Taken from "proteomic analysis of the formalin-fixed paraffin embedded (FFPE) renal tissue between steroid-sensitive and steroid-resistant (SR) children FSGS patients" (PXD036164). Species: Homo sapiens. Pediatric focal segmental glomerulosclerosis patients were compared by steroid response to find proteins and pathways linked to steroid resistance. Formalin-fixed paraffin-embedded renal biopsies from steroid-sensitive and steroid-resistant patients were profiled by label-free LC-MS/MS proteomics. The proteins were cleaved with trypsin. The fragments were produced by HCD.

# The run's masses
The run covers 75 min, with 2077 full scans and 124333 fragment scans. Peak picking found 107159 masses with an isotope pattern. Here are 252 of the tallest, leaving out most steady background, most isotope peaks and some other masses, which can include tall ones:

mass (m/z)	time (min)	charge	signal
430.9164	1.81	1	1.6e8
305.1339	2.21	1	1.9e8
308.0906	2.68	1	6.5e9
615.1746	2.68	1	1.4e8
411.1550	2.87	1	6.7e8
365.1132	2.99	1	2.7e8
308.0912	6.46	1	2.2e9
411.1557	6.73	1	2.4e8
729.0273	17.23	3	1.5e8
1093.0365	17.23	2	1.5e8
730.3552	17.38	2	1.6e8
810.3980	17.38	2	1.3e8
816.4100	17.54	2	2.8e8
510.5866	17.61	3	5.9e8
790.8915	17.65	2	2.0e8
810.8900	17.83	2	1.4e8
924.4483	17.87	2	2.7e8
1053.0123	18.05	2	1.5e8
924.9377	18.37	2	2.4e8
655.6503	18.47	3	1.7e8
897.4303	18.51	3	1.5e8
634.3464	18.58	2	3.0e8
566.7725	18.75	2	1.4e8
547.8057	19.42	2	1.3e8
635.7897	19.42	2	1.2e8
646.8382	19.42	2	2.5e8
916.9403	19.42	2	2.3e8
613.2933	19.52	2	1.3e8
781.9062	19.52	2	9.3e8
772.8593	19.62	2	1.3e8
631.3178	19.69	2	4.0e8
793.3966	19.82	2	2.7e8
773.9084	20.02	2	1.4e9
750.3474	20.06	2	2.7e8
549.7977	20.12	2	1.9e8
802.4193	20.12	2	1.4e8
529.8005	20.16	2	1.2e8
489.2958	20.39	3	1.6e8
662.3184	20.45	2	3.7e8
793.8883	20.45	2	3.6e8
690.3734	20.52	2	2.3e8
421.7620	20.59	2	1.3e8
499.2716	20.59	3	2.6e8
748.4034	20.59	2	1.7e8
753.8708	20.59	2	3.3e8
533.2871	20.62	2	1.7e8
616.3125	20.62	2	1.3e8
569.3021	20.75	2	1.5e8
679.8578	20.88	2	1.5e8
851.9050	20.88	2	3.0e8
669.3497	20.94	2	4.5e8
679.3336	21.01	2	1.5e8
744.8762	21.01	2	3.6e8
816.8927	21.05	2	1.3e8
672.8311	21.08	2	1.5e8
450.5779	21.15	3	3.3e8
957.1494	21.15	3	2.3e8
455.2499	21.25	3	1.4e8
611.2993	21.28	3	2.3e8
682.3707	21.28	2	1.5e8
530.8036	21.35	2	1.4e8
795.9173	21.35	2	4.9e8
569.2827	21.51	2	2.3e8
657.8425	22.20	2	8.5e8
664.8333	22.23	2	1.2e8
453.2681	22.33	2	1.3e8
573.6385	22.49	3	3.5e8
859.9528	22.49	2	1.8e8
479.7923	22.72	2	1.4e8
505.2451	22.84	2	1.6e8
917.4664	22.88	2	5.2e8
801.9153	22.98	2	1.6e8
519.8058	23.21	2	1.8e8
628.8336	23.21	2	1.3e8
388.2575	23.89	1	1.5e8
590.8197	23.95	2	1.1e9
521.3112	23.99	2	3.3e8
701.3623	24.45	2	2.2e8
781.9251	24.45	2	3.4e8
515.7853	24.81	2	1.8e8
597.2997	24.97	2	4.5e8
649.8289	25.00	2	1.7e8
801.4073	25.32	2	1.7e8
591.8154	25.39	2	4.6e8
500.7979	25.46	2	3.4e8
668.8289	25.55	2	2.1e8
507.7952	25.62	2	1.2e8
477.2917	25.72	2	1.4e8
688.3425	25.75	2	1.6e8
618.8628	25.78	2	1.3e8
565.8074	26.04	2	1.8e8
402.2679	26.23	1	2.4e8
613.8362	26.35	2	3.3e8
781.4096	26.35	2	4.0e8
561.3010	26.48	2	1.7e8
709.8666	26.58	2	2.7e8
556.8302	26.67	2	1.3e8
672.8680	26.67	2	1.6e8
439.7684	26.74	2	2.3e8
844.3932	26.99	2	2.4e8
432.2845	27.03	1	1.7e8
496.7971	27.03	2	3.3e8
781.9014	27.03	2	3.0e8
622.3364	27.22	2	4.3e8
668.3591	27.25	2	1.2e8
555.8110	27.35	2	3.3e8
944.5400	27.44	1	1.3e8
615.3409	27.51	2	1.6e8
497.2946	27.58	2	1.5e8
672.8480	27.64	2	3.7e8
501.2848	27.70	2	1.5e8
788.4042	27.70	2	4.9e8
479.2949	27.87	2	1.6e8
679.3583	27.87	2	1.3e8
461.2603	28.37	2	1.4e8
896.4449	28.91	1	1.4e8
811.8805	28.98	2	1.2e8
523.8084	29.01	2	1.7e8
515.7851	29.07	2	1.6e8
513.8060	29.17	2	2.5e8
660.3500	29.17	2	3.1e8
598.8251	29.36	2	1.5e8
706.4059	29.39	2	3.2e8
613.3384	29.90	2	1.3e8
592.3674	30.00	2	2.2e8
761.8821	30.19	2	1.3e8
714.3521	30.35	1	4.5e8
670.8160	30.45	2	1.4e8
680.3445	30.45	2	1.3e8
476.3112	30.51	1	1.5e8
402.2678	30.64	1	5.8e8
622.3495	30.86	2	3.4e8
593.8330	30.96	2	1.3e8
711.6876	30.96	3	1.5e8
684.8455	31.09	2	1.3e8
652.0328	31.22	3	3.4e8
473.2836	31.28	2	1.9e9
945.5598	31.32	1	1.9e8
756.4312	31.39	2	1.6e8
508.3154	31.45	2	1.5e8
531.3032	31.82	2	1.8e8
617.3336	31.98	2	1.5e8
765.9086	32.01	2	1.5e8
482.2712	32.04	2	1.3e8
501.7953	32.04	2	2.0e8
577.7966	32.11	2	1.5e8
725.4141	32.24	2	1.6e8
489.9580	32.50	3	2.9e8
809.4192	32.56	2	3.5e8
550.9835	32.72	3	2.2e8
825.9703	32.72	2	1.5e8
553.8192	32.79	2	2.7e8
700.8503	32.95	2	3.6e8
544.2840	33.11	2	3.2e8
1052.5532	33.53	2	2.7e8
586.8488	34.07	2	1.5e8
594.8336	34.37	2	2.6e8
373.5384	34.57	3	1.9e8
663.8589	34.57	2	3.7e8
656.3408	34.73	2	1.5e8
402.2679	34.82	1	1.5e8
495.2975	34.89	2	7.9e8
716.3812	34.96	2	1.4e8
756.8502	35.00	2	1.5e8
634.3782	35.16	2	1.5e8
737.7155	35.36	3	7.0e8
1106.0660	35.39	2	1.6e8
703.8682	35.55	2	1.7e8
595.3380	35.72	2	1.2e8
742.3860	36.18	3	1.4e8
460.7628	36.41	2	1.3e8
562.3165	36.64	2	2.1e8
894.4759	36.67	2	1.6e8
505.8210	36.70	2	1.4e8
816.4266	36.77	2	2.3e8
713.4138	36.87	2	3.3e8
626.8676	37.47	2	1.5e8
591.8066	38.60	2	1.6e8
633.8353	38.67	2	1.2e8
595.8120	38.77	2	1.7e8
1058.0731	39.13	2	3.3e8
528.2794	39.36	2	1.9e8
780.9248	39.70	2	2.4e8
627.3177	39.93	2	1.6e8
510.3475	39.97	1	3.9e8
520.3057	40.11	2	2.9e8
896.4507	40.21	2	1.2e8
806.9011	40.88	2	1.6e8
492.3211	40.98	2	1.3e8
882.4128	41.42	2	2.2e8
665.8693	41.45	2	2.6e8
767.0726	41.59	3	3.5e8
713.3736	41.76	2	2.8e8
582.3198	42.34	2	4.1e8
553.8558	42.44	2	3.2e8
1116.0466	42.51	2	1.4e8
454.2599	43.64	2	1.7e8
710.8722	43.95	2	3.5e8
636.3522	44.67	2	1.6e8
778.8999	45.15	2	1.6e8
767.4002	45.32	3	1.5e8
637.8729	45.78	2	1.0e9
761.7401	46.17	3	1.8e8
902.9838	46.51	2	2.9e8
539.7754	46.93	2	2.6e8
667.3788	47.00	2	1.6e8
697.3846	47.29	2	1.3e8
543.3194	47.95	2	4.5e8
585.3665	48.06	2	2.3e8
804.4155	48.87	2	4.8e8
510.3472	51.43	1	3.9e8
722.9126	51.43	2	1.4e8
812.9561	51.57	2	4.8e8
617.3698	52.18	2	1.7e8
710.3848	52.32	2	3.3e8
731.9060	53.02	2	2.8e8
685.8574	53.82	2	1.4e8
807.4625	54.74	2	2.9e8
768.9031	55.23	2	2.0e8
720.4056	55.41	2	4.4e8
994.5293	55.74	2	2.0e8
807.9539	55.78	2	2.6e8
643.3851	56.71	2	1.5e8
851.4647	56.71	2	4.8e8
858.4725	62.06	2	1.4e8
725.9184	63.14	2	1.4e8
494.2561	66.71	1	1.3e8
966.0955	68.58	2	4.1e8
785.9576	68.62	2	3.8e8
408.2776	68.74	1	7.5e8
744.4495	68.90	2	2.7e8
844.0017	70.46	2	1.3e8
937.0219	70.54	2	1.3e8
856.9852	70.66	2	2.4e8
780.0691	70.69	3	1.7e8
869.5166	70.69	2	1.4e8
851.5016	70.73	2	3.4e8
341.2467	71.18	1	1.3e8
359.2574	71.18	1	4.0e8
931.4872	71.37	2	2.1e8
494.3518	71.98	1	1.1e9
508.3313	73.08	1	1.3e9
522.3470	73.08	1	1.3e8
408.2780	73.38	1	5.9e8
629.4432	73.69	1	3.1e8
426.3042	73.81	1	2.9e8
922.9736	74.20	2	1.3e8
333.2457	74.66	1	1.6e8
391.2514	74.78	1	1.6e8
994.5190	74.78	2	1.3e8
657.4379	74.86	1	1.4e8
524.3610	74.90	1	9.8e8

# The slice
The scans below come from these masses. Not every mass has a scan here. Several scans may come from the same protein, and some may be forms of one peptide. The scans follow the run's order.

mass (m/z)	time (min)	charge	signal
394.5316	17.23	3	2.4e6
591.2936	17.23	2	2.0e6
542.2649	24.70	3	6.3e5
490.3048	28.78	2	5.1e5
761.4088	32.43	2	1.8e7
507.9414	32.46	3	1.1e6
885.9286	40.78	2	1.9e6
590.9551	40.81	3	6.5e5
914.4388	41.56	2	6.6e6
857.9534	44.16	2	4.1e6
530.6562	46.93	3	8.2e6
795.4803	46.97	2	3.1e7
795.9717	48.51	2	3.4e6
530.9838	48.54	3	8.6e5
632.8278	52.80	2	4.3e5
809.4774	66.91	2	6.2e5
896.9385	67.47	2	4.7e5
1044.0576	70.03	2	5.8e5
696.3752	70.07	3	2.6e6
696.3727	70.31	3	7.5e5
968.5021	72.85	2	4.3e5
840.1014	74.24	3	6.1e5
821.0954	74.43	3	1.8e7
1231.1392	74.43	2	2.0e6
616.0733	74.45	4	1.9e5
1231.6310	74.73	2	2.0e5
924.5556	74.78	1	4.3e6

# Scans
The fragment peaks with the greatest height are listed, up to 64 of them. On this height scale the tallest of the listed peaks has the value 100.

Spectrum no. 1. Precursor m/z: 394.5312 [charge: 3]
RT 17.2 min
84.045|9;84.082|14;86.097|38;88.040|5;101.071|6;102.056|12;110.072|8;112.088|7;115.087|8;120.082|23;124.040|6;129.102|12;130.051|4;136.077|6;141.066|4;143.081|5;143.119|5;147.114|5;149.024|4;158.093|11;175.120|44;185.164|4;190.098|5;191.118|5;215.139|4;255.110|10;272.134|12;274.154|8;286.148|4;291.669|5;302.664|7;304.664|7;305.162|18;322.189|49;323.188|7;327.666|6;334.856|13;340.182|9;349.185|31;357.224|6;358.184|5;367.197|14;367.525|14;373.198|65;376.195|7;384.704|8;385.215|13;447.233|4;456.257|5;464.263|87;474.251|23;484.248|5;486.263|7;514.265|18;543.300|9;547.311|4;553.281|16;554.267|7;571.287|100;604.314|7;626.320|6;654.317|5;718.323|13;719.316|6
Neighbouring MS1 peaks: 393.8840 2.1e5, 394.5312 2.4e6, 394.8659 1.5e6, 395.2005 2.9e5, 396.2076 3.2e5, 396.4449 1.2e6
Matched peaks: 175.120 -> y1 +R | 322.189 -> y2 +F | 464.263 -> y4 +AA | 272.134 -> b2 +DR | 514.265 -> b4 +LE | 571.287 -> b5 +G | 286.148 -> b5^2 | 718.323 -> b6 +M[+15.9949] | 158.093 -> y1-17 | 305.162 -> y2-17 | 447.233 -> y4-17 | 255.110 -> b2-17 | 553.281 -> b5-18 | 88.040 -> a1 | 357.224 -> a3 | 373.198 -> precursor-64^3 | 115.087 -> AA-28 internal | 143.081 -> AA internal | 456.257 -> RLEG internal | 84.045 -> imm E-18 | 86.097 -> imm L/I | 102.056 -> imm E | 112.088 -> imm R-17 | 120.082 -> imm F
Candidate peptides: {"DRLEGM[+15.9949]AAFR": "99%"}
From: Enoyl-CoA hydratase domain-containing protein 2, mitochondrial (ECHDC2, Q86YB7)

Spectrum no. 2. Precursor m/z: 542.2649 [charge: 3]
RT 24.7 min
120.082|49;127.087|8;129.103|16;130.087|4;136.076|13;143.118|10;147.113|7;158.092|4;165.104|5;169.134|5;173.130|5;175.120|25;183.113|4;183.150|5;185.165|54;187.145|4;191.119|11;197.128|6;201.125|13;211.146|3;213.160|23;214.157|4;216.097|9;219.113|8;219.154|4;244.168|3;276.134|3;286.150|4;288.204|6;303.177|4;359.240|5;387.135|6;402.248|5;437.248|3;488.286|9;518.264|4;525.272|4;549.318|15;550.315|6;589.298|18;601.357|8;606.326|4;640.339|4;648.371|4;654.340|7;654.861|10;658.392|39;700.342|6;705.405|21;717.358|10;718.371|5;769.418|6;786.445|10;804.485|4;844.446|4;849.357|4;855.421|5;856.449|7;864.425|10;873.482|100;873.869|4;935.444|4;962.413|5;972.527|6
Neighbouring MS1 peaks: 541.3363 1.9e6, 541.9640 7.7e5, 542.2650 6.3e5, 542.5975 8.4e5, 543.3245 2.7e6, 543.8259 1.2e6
Matched peaks: 175.120 -> y1 +R | 303.177 -> y2 +Q | 402.248 -> y3 +V | 549.318 -> y4 +F | 705.405 -> y6 +GV | 804.485 -> y7 +V | 158.092 -> y1-17 | 286.150 -> y2-17 | 387.135 -> b3-18 | 120.082 -> imm F
Candidate peptides: {"EQM[+15.9949]SEAEVGVFVQR": "99%"}
From: Enoyl-CoA hydratase domain-containing protein 2, mitochondrial (ECHDC2, Q86YB7)

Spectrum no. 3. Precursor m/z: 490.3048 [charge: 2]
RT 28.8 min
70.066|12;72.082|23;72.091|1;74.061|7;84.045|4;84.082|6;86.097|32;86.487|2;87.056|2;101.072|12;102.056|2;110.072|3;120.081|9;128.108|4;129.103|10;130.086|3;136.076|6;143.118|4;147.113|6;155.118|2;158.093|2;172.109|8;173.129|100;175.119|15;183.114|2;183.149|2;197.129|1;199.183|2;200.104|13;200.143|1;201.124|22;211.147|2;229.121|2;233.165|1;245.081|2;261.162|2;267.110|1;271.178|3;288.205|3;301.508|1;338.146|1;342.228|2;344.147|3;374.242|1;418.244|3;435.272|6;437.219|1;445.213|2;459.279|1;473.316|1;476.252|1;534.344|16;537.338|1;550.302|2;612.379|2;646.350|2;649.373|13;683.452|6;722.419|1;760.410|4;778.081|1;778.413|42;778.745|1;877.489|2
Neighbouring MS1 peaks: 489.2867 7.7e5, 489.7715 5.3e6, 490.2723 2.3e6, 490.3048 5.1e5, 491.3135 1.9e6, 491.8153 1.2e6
Matched peaks: 147.113 -> y1 +K | 267.110 -> b2 +[+27.9949]-TH | 338.146 -> b3 +A | 437.219 -> b4 +V | 550.302 -> b5 +L | 649.373 -> b6 +V | 129.103 -> y1-18 | 130.086 -> y1-17 | 102.056 -> a1 | 72.082 -> imm V | 74.061 -> imm T | 84.082 -> imm K-17 | 86.097 -> imm L/I | 110.072 -> imm H
Candidate peptides: {"[+27.9949]-THAVLVALK": "55%"}
From: Proteasome subunit alpha type-1 (PSMA1, P25786), if the peptide is right

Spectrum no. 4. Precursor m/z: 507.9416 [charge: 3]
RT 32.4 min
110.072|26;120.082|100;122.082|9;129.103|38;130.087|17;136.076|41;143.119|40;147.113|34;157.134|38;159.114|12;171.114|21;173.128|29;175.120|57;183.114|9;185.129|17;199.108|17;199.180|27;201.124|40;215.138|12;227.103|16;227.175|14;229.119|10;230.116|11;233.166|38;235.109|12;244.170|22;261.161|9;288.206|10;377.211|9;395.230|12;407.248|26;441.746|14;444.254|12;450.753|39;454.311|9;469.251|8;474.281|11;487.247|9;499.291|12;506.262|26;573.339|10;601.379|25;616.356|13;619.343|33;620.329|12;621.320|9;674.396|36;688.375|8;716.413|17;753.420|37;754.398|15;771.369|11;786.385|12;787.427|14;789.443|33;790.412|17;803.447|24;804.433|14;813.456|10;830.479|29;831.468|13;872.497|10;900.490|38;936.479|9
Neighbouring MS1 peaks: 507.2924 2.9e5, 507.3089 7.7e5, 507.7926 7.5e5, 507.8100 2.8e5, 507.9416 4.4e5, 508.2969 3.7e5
Matched peaks: 175.120 -> y1 +R | 377.211 -> y3 +TT | 506.262 -> y4 +E | 619.343 -> y5 +I | 789.443 -> y7 +GL | 395.230 -> y7^2 | 936.479 -> y8 +M[+15.9949] | 171.114 -> b2 +VA | 487.247 -> b6 | 143.119 -> a2
Candidate peptides: {"VAASSAVM[+15.9949]GLIETTR": "99%"}
From: Enoyl-CoA hydratase domain-containing protein 2, mitochondrial (ECHDC2, Q86YB7)

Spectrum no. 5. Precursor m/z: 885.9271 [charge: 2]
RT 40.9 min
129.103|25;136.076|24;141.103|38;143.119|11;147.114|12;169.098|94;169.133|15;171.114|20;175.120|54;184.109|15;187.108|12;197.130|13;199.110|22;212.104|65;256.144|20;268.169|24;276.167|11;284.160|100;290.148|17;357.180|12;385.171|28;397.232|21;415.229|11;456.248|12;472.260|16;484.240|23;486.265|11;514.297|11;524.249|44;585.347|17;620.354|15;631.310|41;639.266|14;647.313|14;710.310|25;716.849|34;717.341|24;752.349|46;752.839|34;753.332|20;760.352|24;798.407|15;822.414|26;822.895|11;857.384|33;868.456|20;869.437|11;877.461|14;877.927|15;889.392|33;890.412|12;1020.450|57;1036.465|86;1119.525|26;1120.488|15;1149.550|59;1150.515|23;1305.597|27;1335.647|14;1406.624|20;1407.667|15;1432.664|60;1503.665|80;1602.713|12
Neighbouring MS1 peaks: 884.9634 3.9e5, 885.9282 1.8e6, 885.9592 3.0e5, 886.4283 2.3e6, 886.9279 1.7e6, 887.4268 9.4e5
Matched peaks: 175.120 -> y1 +R | 290.148 -> y2 +D | 524.249 -> y4 +SF | 639.266 -> y5 +D | 710.310 -> y6 +A | 857.384 -> y7 +F | 1020.450 -> y8 +Y | 1119.525 -> y9 +V | 1305.597 -> y11 +GE | 1406.624 -> y12 +T | 1503.665 -> y13 +P | 752.349 -> y13^2 | 1602.713 -> y14 +V | 169.098 -> b2 +AP | 268.169 -> b3 +V | 141.103 -> a2 | 385.171 -> PTGE internal | 484.240 -> PTGEV internal | 136.076 -> imm Y
Candidate peptides: {"APVPTGEVYFADSFDR": "99%"}
From: Calnexin (CANX, P27824)

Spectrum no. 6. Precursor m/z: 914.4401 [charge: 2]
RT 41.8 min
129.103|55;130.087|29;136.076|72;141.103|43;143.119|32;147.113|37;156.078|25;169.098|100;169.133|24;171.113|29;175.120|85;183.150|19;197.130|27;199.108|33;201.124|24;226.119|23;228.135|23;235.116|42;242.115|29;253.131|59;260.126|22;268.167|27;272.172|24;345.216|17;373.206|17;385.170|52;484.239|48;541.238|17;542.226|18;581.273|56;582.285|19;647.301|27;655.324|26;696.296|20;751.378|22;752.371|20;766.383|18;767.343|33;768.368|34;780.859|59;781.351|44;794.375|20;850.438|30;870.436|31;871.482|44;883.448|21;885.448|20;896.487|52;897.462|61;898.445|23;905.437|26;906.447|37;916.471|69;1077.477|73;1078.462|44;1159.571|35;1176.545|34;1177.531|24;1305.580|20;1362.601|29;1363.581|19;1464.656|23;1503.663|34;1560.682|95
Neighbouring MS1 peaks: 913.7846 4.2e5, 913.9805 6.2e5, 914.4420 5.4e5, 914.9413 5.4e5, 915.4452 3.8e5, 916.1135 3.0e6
Relative to scan 5, the neutral mass is about 57.03 Da heavier. The peaks in common include scan 5's b2, b3 and y1. Shifted by that mass: scan 5's y4 to 581.273, y5 to 696.296, y6 to 767.343, y8 to 1077.477, y9 to 1176.545.
Matched peaks: 175.120 -> y1 +R | 581.273 -> y4 +SFD[+57.0215] | 696.296 -> y5 +D | 767.343 -> y6 +A | 1077.477 -> y8 +YF | 1176.545 -> y9 +V | 1305.580 -> y10 +E | 1362.601 -> y11 +G | 1560.682 -> y13 +PT | 780.859 -> y13^2 | 169.098 -> b2 +AP | 268.167 -> b3 +V | 141.103 -> a2 | 905.437 -> precursor-18^2 | 484.239 -> PTGEV internal | 136.076 -> imm Y
Candidate peptides: {"APVPTGEVYFADSFD[+57.0215]R": "70%"}
From: Calnexin (CANX, P27824), if the peptide is right

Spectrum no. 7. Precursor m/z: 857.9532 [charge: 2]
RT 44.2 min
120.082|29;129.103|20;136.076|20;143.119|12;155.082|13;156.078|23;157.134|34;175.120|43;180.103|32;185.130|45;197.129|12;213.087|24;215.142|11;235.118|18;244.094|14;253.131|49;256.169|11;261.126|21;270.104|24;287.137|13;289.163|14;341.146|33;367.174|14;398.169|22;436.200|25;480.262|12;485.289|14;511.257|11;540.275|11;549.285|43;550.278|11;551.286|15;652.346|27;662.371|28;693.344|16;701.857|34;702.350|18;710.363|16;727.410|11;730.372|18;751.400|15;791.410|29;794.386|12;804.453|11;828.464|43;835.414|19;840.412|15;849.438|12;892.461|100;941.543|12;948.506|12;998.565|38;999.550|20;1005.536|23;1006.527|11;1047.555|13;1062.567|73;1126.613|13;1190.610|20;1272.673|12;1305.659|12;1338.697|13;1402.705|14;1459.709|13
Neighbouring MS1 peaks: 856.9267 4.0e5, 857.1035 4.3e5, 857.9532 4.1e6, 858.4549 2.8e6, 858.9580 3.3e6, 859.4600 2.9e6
Matched peaks: 175.120 -> y1 +R | 289.163 -> y2 +N | 436.200 -> y3 +M[+15.9949] | 549.285 -> y4 +L | 662.371 -> y5 +I | 791.410 -> y6 +E | 892.461 -> y7 +T | 1005.536 -> y8 +I | 1062.567 -> y9 +G | 1190.610 -> y10 +Q | 1305.659 -> y11 +D | 1402.705 -> y12 +P | 701.857 -> y12^2 | 1459.709 -> y13 +G | 730.372 -> y13^2 | 185.130 -> b2 +AL | 256.169 -> b3 +A | 710.363 -> b8 | 485.289 -> y4-64 | 727.410 -> y6-64 | 828.464 -> y7-64 | 941.543 -> y8-64 | 998.565 -> y9-64 | 693.344 -> y12-17^2 | 157.134 -> a2 | 849.438 -> precursor-17^2 | 155.082 -> GP internal | 197.129 -> IT-18 internal | 213.087 -> PD internal | 215.142 -> IT internal | 244.094 -> DQ internal | 261.126 -> LM[+15.9949] internal | 341.146 -> PDQ internal | 398.169 -> GPDQ internal | 511.257 -> PDQGI internal
Candidate peptides: {"ALAGPDQGITEILM[+15.9949]NR": "99%"}
From: Enoyl-CoA hydratase domain-containing protein 2, mitochondrial (ECHDC2, Q86YB7)

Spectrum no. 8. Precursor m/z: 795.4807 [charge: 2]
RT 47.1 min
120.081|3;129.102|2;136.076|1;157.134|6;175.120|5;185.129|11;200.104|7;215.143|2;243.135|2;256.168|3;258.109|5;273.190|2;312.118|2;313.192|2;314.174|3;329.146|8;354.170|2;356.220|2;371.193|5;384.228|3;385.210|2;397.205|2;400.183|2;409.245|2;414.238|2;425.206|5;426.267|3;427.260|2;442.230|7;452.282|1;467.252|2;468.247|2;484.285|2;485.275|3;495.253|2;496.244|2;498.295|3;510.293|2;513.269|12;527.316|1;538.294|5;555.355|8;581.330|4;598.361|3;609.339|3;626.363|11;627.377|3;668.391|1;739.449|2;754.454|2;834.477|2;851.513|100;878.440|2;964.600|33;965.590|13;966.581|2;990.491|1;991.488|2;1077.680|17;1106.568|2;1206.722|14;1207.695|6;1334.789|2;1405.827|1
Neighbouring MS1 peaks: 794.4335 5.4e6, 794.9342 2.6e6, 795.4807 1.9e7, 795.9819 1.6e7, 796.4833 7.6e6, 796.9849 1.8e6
Matched peaks: 175.120 -> y1 +R | 555.355 -> y5 | 754.454 -> y7 +QA | 851.513 -> y8 +P | 426.267 -> y8^2 | 964.600 -> y9 +L | 1077.680 -> y10 +I | 1206.722 -> y11 +E | 1334.789 -> y12 +Q | 1405.827 -> y13 +A | 185.129 -> b2 +AL | 256.168 -> b3 +A | 384.228 -> b4 +Q | 513.269 -> b5 +E | 626.363 -> b6 +I | 739.449 -> b7 +L | 834.477 -> y8-17 | 495.253 -> b5-18 | 496.244 -> b5-17 | 609.339 -> b6-17 | 157.134 -> a2 | 485.275 -> a5 | 598.361 -> a6 | 200.104 -> AQ internal | 243.135 -> EI internal | 258.109 -> QE internal | 313.192 -> LAQ internal | 329.146 -> AQE internal | 356.220 -> EIL internal | 371.193 -> QEI internal | 442.230 -> LAQE internal
Candidate peptides: {"ALAQEILPQAPIAVR": "99%"}
From: Enoyl-CoA hydratase domain-containing protein 2, mitochondrial (ECHDC2, Q86YB7)

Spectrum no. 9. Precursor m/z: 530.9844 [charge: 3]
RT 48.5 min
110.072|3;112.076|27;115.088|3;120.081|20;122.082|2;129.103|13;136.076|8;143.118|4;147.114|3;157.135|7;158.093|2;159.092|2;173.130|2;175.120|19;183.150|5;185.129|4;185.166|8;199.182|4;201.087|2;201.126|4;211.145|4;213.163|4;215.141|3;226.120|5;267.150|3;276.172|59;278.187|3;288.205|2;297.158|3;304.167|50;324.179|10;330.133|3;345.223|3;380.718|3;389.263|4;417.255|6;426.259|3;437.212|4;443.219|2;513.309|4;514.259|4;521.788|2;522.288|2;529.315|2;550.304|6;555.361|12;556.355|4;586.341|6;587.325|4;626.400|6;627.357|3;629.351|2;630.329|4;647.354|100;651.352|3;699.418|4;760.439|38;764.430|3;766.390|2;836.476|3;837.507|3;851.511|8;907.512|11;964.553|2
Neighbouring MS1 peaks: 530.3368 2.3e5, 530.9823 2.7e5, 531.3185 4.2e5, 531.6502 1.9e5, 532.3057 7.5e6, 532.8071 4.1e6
Compared with scan 8, the neutral mass is about 0.98 Da heavier. Recurring here: scan 8's b2, y1, y5, y8 and y8^2. Shifted by that mass: that scan's b5 to 514.259.
Matched peaks: 175.120 -> y1 +R | 345.223 -> y3 +AV | 555.361 -> y5 +PI | 278.187 -> y5^2 | 626.400 -> y6 +A | 851.511 -> y8 +PQ | 426.259 -> y8^2 | 760.439 -> y14^2 | 185.129 -> b2 +AL | 514.259 -> b5 +AQ[+0.9840]E | 158.093 -> y1-17 | 157.135 -> a2
Candidate peptides: {"ALAQ[+0.9840]EILPQAPIAVR": "95%"}
From: Enoyl-CoA hydratase domain-containing protein 2, mitochondrial (ECHDC2, Q86YB7)

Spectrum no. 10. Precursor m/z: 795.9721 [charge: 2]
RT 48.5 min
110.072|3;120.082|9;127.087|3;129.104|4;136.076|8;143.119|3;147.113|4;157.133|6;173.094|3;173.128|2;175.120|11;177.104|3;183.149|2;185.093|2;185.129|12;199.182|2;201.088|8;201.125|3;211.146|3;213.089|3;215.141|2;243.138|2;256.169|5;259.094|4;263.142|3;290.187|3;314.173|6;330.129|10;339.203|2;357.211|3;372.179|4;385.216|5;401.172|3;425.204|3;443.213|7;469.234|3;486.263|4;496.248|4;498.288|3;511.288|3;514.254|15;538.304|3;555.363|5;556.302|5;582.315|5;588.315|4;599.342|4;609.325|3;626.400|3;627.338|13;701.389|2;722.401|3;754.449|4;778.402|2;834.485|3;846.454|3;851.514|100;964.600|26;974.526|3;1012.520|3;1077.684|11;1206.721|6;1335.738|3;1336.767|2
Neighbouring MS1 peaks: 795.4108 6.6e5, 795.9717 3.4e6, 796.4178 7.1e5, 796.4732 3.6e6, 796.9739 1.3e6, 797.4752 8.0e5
Same neutral mass as scan 9, at another charge and at about the same time. The peaks in common include that scan's b2, b5, y1, y5, y6 and y8.
Matched peaks: 175.120 -> y1 +R | 555.363 -> y5 | 626.400 -> y6 +A | 851.514 -> y8 +PQ | 964.600 -> y9 +L | 1077.684 -> y10 +I | 1206.721 -> y11 +E | 185.129 -> b2 +AL | 256.169 -> b3 +A | 514.254 -> b5 +Q[+0.9840]E | 627.338 -> b6 +I | 834.485 -> y8-17 | 496.248 -> b5-18 | 609.325 -> b6-18 | 157.133 -> a2 | 599.342 -> a6 | 173.094 -> AQ[+0.9840]-28 internal | 183.149 -> LP-28 internal | 201.088 -> AQ[+0.9840] internal | 211.146 -> LP internal | 215.141 -> EI-28 internal | 243.138 -> EI internal | 259.094 -> Q[+0.9840]E internal | 314.173 -> LAQ[+0.9840] internal | 330.129 -> AQ[+0.9840]E internal | 339.203 -> LPQ internal | 372.179 -> Q[+0.9840]EI internal | 443.213 -> LAQ[+0.9840]E internal
Candidate peptides: {"ALAQ[+0.9840]EILPQAPIAVR": "99%"}
From: Enoyl-CoA hydratase domain-containing protein 2, mitochondrial (ECHDC2, Q86YB7)

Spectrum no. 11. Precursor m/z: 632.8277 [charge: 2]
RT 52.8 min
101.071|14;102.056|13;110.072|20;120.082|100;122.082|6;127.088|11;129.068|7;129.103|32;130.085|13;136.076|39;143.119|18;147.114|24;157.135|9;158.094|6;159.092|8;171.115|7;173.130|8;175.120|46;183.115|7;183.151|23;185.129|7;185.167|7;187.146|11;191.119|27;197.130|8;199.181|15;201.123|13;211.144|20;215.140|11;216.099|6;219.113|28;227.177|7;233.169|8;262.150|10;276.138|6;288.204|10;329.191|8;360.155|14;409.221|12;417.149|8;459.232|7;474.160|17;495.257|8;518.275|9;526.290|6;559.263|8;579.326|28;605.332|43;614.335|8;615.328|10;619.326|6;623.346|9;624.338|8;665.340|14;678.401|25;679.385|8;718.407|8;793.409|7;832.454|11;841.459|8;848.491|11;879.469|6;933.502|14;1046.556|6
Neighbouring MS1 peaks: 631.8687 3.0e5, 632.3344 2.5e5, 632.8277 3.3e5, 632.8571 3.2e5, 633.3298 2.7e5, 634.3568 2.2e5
Matched peaks: 175.120 -> y1 +R | 262.150 -> y2 +S | 409.221 -> y3 +F | 579.326 -> y5 +GI | 678.401 -> y6 +V | 848.491 -> y8 +GL | 417.149 -> b4 | 474.160 -> b5 +G | 158.094 -> y1-17 | 518.275 -> y10-17^2 | 101.071 -> imm Q | 120.082 -> imm F
Candidate peptides: {"[-17.0265]-QTGM[+15.9949]GLVGIFSR": "99%"}
From: Solute carrier family 22 member 13 (SLC22A13, Q9Y226)

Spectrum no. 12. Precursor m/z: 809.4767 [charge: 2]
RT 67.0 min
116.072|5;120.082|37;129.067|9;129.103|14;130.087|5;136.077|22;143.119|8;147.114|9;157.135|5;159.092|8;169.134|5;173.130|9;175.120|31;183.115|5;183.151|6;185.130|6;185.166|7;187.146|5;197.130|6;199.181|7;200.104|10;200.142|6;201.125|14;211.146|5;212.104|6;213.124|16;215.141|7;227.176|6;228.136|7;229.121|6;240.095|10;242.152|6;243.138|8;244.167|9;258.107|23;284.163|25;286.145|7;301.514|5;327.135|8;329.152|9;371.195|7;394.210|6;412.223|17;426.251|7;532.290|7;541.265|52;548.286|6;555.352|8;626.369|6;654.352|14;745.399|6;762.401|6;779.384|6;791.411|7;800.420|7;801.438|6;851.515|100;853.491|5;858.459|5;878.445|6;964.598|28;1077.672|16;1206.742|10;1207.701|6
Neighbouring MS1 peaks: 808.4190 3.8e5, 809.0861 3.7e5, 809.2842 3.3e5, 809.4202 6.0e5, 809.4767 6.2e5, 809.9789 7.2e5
Compared with scan 8, this peptide measures about 27.99 Da heavier. The peaks in common include scan 8's y1, y8, y9, y10 and y11. Shifted by that mass: that scan's b2 to 213.124, b3 to 284.163, b4 to 412.223, b5 to 541.265, b6 to 654.352.
Matched peaks: 175.120 -> y1 +R | 851.515 -> y8 | 964.598 -> y9 +L | 1077.672 -> y10 +I | 1206.742 -> y11 +E | 213.124 -> b2 +[+27.9949]-AL | 284.163 -> b3 +A | 412.223 -> b4 +Q | 541.265 -> b5 +E | 654.352 -> b6 +I | 394.210 -> b4-18 | 185.130 -> a2 | 183.151 -> LP-28 internal | 199.181 -> IL-28 internal | 200.104 -> AQ internal | 211.146 -> LP internal | 227.176 -> IL internal | 371.195 -> QEI internal
Candidate peptides: {"[+27.9949]-ALAQEILPQAPIAVR": "90%"}
From: Enoyl-CoA hydratase domain-containing protein 2, mitochondrial (ECHDC2, Q86YB7)

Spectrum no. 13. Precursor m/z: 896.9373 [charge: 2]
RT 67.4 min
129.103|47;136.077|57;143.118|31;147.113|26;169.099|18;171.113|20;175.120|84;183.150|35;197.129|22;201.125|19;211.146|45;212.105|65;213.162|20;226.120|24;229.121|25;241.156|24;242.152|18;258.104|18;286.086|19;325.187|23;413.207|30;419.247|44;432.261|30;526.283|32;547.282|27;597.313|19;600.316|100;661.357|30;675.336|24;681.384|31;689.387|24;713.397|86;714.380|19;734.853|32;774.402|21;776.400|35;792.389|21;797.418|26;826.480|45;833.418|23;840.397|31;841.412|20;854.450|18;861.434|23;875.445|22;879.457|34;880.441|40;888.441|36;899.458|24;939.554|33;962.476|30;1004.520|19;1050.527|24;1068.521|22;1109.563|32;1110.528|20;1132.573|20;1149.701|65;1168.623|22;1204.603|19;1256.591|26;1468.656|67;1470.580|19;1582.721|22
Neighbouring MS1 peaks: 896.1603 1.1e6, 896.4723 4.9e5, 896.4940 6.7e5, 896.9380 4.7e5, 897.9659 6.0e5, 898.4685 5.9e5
Matched peaks: 175.120 -> y1 +R | 419.247 -> y3 +PF | 661.357 -> y5 +LE | 776.400 -> y6 +D | 962.476 -> y7 +E[+57.0215] | 1256.591 -> y9 +FF | 1468.656 -> y11 +PD | 734.853 -> y11^2 | 1582.721 -> y12 +N | 840.397 -> y13^2 +P | 211.146 -> b2 +IP | 325.187 -> b3 +N | 183.150 -> a2 | 888.441 -> precursor-17^2
Candidate peptides: {"IPNPDFFE[+57.0215]DLEPFR": "35%", "IPNPDFFEDLE[+57.0215]PFR": "25%", "IPNPDFFED[+57.0215]LEPFR": "15%"}
These differ only in where the modification sits.
From: Calnexin (CANX, P27824), if the peptide is right

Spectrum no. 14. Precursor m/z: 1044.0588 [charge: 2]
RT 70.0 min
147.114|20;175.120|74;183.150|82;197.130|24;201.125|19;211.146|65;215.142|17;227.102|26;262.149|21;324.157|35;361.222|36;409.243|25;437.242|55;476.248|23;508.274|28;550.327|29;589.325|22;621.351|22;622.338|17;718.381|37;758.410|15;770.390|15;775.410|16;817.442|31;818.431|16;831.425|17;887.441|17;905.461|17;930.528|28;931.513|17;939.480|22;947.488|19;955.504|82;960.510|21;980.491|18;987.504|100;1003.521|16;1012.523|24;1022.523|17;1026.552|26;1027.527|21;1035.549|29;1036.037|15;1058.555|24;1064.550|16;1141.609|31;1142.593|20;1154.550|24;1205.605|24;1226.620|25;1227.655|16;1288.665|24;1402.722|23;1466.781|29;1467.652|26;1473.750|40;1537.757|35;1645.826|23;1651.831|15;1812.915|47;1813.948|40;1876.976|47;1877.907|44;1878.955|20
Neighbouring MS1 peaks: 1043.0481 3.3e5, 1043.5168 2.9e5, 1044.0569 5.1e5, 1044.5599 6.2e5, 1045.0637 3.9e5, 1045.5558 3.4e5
Matched peaks: 175.120 -> y1 +R | 262.149 -> y2 +S | 361.222 -> y3 +V | 476.248 -> y4 +D | 589.325 -> y5 +L | 718.381 -> y6 +E | 817.442 -> y7 +V | 930.528 -> y8 +L | 1205.605 -> y10 +M[+15.9949]Q | 1537.757 -> y13 +ANF | 1876.976 -> y16 +PEI | 987.504 -> y17^2 +P | 211.146 -> b2 +LP | 437.242 -> b4 +PE | 550.327 -> b5 +I | 621.351 -> b6 +A | 955.504 -> y17-64^2 | 183.150 -> a2 | 409.243 -> a4 | 1035.549 -> precursor-17^2 | 227.102 -> PE internal | 324.157 -> PPE internal | 508.274 -> PPEIA internal
Candidate peptides: {"LPPEIANFM[+15.9949]QLVELDVSR": "99%"}
From: Leucine-rich repeat-containing protein 1 (LRRC1, Q9BTT6)

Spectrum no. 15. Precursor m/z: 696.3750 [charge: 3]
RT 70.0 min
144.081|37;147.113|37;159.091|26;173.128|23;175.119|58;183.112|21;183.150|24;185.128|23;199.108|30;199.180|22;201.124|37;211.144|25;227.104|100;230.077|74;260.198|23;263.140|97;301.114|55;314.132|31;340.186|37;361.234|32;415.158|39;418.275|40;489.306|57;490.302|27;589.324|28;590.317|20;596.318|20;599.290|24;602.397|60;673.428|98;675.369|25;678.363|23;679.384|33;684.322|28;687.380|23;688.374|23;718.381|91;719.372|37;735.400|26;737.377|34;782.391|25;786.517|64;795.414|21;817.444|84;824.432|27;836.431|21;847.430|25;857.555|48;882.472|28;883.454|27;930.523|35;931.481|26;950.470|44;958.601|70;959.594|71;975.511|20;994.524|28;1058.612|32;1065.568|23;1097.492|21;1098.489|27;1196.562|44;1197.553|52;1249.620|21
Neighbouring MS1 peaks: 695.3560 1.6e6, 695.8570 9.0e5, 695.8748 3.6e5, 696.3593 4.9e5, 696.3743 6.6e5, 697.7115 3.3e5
The same neutral mass as scan 14, at another charge and at about the same time. The peaks in common include that scan's b2, y1, y5, y6, y7 and y8.
Matched peaks: 175.119 -> y1 +R | 589.324 -> y5 | 718.381 -> y6 +E | 817.444 -> y7 +V | 930.523 -> y8 +L | 211.144 -> b2 +LP | 735.400 -> b7 | 882.472 -> b8 +F | 183.150 -> a2
Candidate peptides: {"LPPEIANFM[+15.9949]QLVELDVSR": "90%"}
From: Leucine-rich repeat-containing protein 1 (LRRC1, Q9BTT6)
Likely interfering peptide: NDANPETHAFVTSPEIVTALAIAGTLK [z=4] - 147.113 -> y1 | 230.077 -> b2 | 260.198 -> y2 | 301.114 -> b3 | 415.158 -> b4 | 489.306 -> y5 | 673.428 -> y7

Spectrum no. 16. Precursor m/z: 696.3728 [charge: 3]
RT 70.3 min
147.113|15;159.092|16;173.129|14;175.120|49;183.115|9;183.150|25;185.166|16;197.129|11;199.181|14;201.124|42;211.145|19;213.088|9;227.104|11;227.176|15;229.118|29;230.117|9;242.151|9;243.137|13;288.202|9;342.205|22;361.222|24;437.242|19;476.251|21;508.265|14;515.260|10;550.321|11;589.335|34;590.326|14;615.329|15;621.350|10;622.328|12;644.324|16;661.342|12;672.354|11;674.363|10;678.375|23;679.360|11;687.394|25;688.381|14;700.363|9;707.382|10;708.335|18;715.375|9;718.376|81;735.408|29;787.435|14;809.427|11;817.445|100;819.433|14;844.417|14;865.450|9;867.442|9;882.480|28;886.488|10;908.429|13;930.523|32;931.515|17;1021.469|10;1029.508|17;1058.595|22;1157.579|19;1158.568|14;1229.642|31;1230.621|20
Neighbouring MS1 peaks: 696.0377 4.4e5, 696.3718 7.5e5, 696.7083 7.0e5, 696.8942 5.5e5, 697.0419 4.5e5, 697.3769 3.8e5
Same neutral mass as scan 14, at another charge and at about the same time. Recurring here: that scan's b6, y1, y3, y4, y5, y6, y7 and y8.
Matched peaks: 175.120 -> y1 +R | 361.222 -> y3 +VS | 476.251 -> y4 +D | 589.335 -> y5 +L | 718.376 -> y6 +E | 817.445 -> y7 +V | 930.523 -> y8 +L | 1058.595 -> y9 +Q | 211.145 -> b2 +LP | 437.242 -> b4 +PE | 550.321 -> b5 +I | 621.350 -> b6 +A | 735.408 -> b7 +N | 882.480 -> b8 +F | 1029.508 -> b9 +M[+15.9949] | 1157.579 -> b10 +Q | 230.117 -> y4-17^2 | 700.363 -> y6-18 | 865.450 -> b8-17 | 183.150 -> a2 | 201.124 -> VE-28 internal | 227.104 -> PE internal | 229.118 -> VE internal | 242.151 -> QL internal | 243.137 -> EI internal | 342.205 -> LVE internal
Candidate peptides: {"LPPEIANFM[+15.9949]QLVELDVSR": "99%"}
From: Leucine-rich repeat-containing protein 1 (LRRC1, Q9BTT6)

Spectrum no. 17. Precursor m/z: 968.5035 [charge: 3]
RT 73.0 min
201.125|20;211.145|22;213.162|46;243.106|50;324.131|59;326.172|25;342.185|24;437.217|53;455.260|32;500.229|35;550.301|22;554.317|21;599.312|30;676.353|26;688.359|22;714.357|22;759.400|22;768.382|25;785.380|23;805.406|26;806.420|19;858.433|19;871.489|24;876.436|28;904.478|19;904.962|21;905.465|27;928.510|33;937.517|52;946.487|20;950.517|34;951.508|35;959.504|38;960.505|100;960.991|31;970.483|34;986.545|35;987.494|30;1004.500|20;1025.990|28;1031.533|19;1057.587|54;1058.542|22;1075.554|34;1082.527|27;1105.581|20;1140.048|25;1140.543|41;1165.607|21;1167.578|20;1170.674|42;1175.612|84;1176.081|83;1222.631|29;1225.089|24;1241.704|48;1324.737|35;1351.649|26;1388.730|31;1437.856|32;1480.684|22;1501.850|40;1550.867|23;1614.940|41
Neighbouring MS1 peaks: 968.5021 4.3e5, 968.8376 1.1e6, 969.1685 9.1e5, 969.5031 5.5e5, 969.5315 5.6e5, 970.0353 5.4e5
Matched peaks: 676.353 -> y6 | 805.406 -> y7 +E | 876.436 -> y8 +A | 1004.500 -> y9 +Q | 1075.554 -> y10 +A | 1351.649 -> y12 +EF | 1480.684 -> y13 +E | 1025.990 -> y18^2 | 1082.527 -> y19^2 +L | 1140.048 -> y20^2 +D | 1225.089 -> y22^2 +VA | 213.162 -> b2 +VL | 455.260 -> b4 +NQ | 858.433 -> y8-18 | 1140.543 -> y20^2 M+1
Candidate peptides: {"VLNQVADLLEQSLEEFAQAESK[+14.0157]DQGK": "25%", "VLNQVADLLEQSLEEFAQAESKD[+14.0157]QGK": "5%"}
These differ only in where the modification sits.
From: 2-aminomuconic semialdehyde dehydrogenase (ALDH8A1, Q9H2A2), if the peptide is right

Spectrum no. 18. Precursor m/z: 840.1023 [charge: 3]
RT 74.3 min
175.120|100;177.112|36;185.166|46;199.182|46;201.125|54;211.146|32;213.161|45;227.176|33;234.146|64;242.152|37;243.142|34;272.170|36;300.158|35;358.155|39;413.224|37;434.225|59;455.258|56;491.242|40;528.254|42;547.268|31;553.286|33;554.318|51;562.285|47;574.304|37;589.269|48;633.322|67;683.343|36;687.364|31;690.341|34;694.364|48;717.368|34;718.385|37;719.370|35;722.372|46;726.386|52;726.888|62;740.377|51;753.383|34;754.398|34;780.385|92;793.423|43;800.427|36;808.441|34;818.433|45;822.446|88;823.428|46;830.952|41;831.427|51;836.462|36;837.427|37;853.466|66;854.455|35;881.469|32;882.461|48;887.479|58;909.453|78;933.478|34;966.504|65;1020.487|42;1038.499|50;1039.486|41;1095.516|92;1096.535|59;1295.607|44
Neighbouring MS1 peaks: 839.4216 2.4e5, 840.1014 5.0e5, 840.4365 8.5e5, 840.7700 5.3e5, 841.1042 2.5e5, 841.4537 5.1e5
Matched peaks: 234.146 -> y2 +SK | 434.225 -> y4 +AE | 562.285 -> y5 +Q | 633.322 -> y6 +A | 780.385 -> y7 +F | 1095.516 -> y9 +EE[+57.0215] | 1295.607 -> y11 +SL | 1096.535 -> y19^2 | 213.161 -> b2 +VL | 455.258 -> b4 +NQ | 853.466 -> b8 | 722.372 -> b7-18 | 836.462 -> b8-17 | 185.166 -> a2 | 300.158 -> ADL internal
Candidate peptides: {"VLNQVADLLEQSLEE[+57.0215]FAQAESK": "40%", "VLNQVADLLEQSLE[+57.0215]EFAQAESK": "35%"}
These differ only in where the modification sits.
From: 2-aminomuconic semialdehyde dehydrogenase (ALDH8A1, Q9H2A2), if the peptide is right

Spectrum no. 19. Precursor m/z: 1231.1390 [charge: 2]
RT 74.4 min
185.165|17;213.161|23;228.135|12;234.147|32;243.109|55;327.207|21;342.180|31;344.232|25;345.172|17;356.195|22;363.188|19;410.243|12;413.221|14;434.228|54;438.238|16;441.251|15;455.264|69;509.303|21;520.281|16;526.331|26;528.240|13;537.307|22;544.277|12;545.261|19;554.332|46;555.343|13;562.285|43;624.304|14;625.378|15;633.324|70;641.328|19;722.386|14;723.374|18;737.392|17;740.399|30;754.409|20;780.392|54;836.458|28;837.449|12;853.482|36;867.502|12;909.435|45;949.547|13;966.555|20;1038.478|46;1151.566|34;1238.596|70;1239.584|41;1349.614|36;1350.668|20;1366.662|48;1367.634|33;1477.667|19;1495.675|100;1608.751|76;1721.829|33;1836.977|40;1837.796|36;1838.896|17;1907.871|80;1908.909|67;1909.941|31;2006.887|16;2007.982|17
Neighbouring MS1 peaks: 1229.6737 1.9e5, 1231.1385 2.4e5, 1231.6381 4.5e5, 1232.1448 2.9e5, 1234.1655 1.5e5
Matched peaks: 234.147 -> y2 +SK | 363.188 -> y3 +E | 434.228 -> y4 +A | 562.285 -> y5 +Q | 633.324 -> y6 +A | 780.392 -> y7 +F | 909.435 -> y8 +E | 1038.478 -> y9 +E | 1151.566 -> y10 +L | 1238.596 -> y11 +S | 1366.662 -> y12 +Q | 213.161 -> b2 +VL | 327.207 -> b3 +N | 455.264 -> b4 +Q | 554.332 -> b5 +V | 740.399 -> b7 +AD | 853.482 -> b8 +L | 544.277 -> y5-18 | 545.261 -> y5-17 | 438.238 -> b4-17 | 537.307 -> b5-17 | 722.386 -> b7-18 | 723.374 -> b7-17 | 836.458 -> b8-17 | 949.547 -> b9-17 | 185.165 -> a2 | 228.135 -> LN internal | 243.109 -> NQ internal | 342.180 -> NQV internal | 356.195 -> LNQ internal
Candidate peptides: {"VLNQVADLLEQSLEEFAQAESK": "99%"}
From: 2-aminomuconic semialdehyde dehydrogenase (ALDH8A1, Q9H2A2)

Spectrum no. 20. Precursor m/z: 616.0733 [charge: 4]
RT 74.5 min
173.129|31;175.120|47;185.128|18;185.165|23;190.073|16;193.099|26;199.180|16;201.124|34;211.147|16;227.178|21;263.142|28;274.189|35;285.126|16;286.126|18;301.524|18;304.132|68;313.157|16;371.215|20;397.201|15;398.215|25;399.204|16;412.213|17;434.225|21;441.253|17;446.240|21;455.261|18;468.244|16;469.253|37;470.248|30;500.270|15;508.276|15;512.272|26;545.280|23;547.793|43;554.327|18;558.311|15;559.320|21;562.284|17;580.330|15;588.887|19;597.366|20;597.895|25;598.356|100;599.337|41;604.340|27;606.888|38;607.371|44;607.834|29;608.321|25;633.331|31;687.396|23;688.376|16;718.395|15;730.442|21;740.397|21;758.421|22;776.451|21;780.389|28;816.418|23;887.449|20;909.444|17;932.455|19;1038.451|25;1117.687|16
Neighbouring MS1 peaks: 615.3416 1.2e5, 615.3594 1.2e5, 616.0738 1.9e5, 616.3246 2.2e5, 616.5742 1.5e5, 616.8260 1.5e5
The same neutral mass as scan 19, in a different charge state and at about the same time. Recurring here: that scan's b4, b5, b7, y4, y5, y6, y7 and y8.
Matched peaks: 434.225 -> y4 | 562.284 -> y5 +Q | 633.331 -> y6 +A | 780.389 -> y7 +F | 909.444 -> y8 +E | 455.261 -> b4 | 554.327 -> b5 +V | 740.397 -> b7 +AD | 185.165 -> a2
Candidate peptides: {"VLNQVADLLEQSLEEFAQAESK": "90%"}
From: 2-aminomuconic semialdehyde dehydrogenase (ALDH8A1, Q9H2A2)

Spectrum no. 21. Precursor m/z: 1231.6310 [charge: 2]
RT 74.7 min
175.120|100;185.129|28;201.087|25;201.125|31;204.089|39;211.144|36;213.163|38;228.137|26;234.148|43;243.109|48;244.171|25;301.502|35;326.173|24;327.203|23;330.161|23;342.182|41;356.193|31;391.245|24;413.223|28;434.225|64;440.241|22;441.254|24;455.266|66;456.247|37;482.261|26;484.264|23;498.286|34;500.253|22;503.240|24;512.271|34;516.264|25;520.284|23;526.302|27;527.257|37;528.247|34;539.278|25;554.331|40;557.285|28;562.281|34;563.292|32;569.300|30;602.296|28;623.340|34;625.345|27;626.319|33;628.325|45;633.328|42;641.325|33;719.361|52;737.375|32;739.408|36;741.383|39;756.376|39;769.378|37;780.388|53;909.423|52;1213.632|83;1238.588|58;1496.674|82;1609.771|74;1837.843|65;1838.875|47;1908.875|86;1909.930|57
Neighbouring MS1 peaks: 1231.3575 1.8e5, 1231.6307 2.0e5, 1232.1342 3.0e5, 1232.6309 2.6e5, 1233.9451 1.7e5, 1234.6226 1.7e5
Compared with scan 20, this peptide measures about 0.98 Da heavier. Shared peaks include that scan's b4, b5, y4, y5, y6 and y7.
Matched peaks: 234.148 -> y2 +SK | 434.225 -> y4 +AE | 562.281 -> y5 +Q | 633.328 -> y6 +A | 780.388 -> y7 +F | 909.423 -> y8 +E | 1238.588 -> y11 +SLE | 1496.674 -> y13 +EQ[+0.9840] | 1609.771 -> y14 +L | 1837.843 -> y16 +DL | 1908.875 -> y17 +A | 213.163 -> b2 +VL | 327.203 -> b3 +N | 455.266 -> b4 +Q | 554.331 -> b5 +V | 356.193 -> LNQ internal
Candidate peptides: {"VLNQVADLLEQ[+0.9840]SLEEFAQAESK": "98%"}
From: 2-aminomuconic semialdehyde dehydrogenase (ALDH8A1, Q9H2A2)

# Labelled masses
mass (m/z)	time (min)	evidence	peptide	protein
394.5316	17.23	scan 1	DRLEGM[+15.9949]AAFR	ECHDC2
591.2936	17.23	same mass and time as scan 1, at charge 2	DRLEGM[+15.9949]AAFR	ECHDC2
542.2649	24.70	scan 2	EQM[+15.9949]SEAEVGVFVQR	ECHDC2
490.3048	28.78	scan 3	[+27.9949]-THAVLVALK (uncertain)	PSMA1, if the peptide is right
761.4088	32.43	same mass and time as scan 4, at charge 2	VAASSAVM[+15.9949]GLIETTR	ECHDC2
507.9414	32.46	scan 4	VAASSAVM[+15.9949]GLIETTR	ECHDC2
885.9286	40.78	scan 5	APVPTGEVYFADSFDR	CANX
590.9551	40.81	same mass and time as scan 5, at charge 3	APVPTGEVYFADSFDR	CANX
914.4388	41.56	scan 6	APVPTGEVYFADSFD[+57.0215]R (uncertain)	CANX, if the peptide is right
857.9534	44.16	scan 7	ALAGPDQGITEILM[+15.9949]NR	ECHDC2
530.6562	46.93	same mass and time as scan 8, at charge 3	ALAQEILPQAPIAVR	ECHDC2
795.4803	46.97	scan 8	ALAQEILPQAPIAVR	ECHDC2
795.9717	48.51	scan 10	ALAQ[+0.9840]EILPQAPIAVR	ECHDC2
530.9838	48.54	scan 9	ALAQ[+0.9840]EILPQAPIAVR	ECHDC2
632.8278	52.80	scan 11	[-17.0265]-QTGM[+15.9949]GLVGIFSR	SLC22A13
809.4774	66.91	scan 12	[+27.9949]-ALAQEILPQAPIAVR	ECHDC2
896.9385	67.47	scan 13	IPNPDFFE[+57.0215]DLEPFR (only a guess)	CANX, if the peptide is right
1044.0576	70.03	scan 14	LPPEIANFM[+15.9949]QLVELDVSR	LRRC1
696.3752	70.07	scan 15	LPPEIANFM[+15.9949]QLVELDVSR	LRRC1
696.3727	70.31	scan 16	LPPEIANFM[+15.9949]QLVELDVSR	LRRC1
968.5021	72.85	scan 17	VLNQVADLLEQSLEEFAQAESK[+14.0157]DQGK (only a guess)	ALDH8A1, if the peptide is right
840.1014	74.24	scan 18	VLNQVADLLEQSLEE[+57.0215]FAQAESK (only a guess)	ALDH8A1, if the peptide is right
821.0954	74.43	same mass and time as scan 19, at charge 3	VLNQVADLLEQSLEEFAQAESK	ALDH8A1
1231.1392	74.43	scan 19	VLNQVADLLEQSLEEFAQAESK	ALDH8A1
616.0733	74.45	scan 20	VLNQVADLLEQSLEEFAQAESK	ALDH8A1
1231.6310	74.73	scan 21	VLNQVADLLEQ[+0.9840]SLEEFAQAESK	ALDH8A1
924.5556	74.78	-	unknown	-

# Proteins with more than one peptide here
- Scans 1, 2, 4, 7, 8, 9, 10 and 12: 5 peptides of Enoyl-CoA hydratase domain-containing protein 2, mitochondrial (ECHDC2, Q86YB7). These scans cover residues 34-49, 100-113, 151-165, 226-240 and 273-282 of its 292 residues.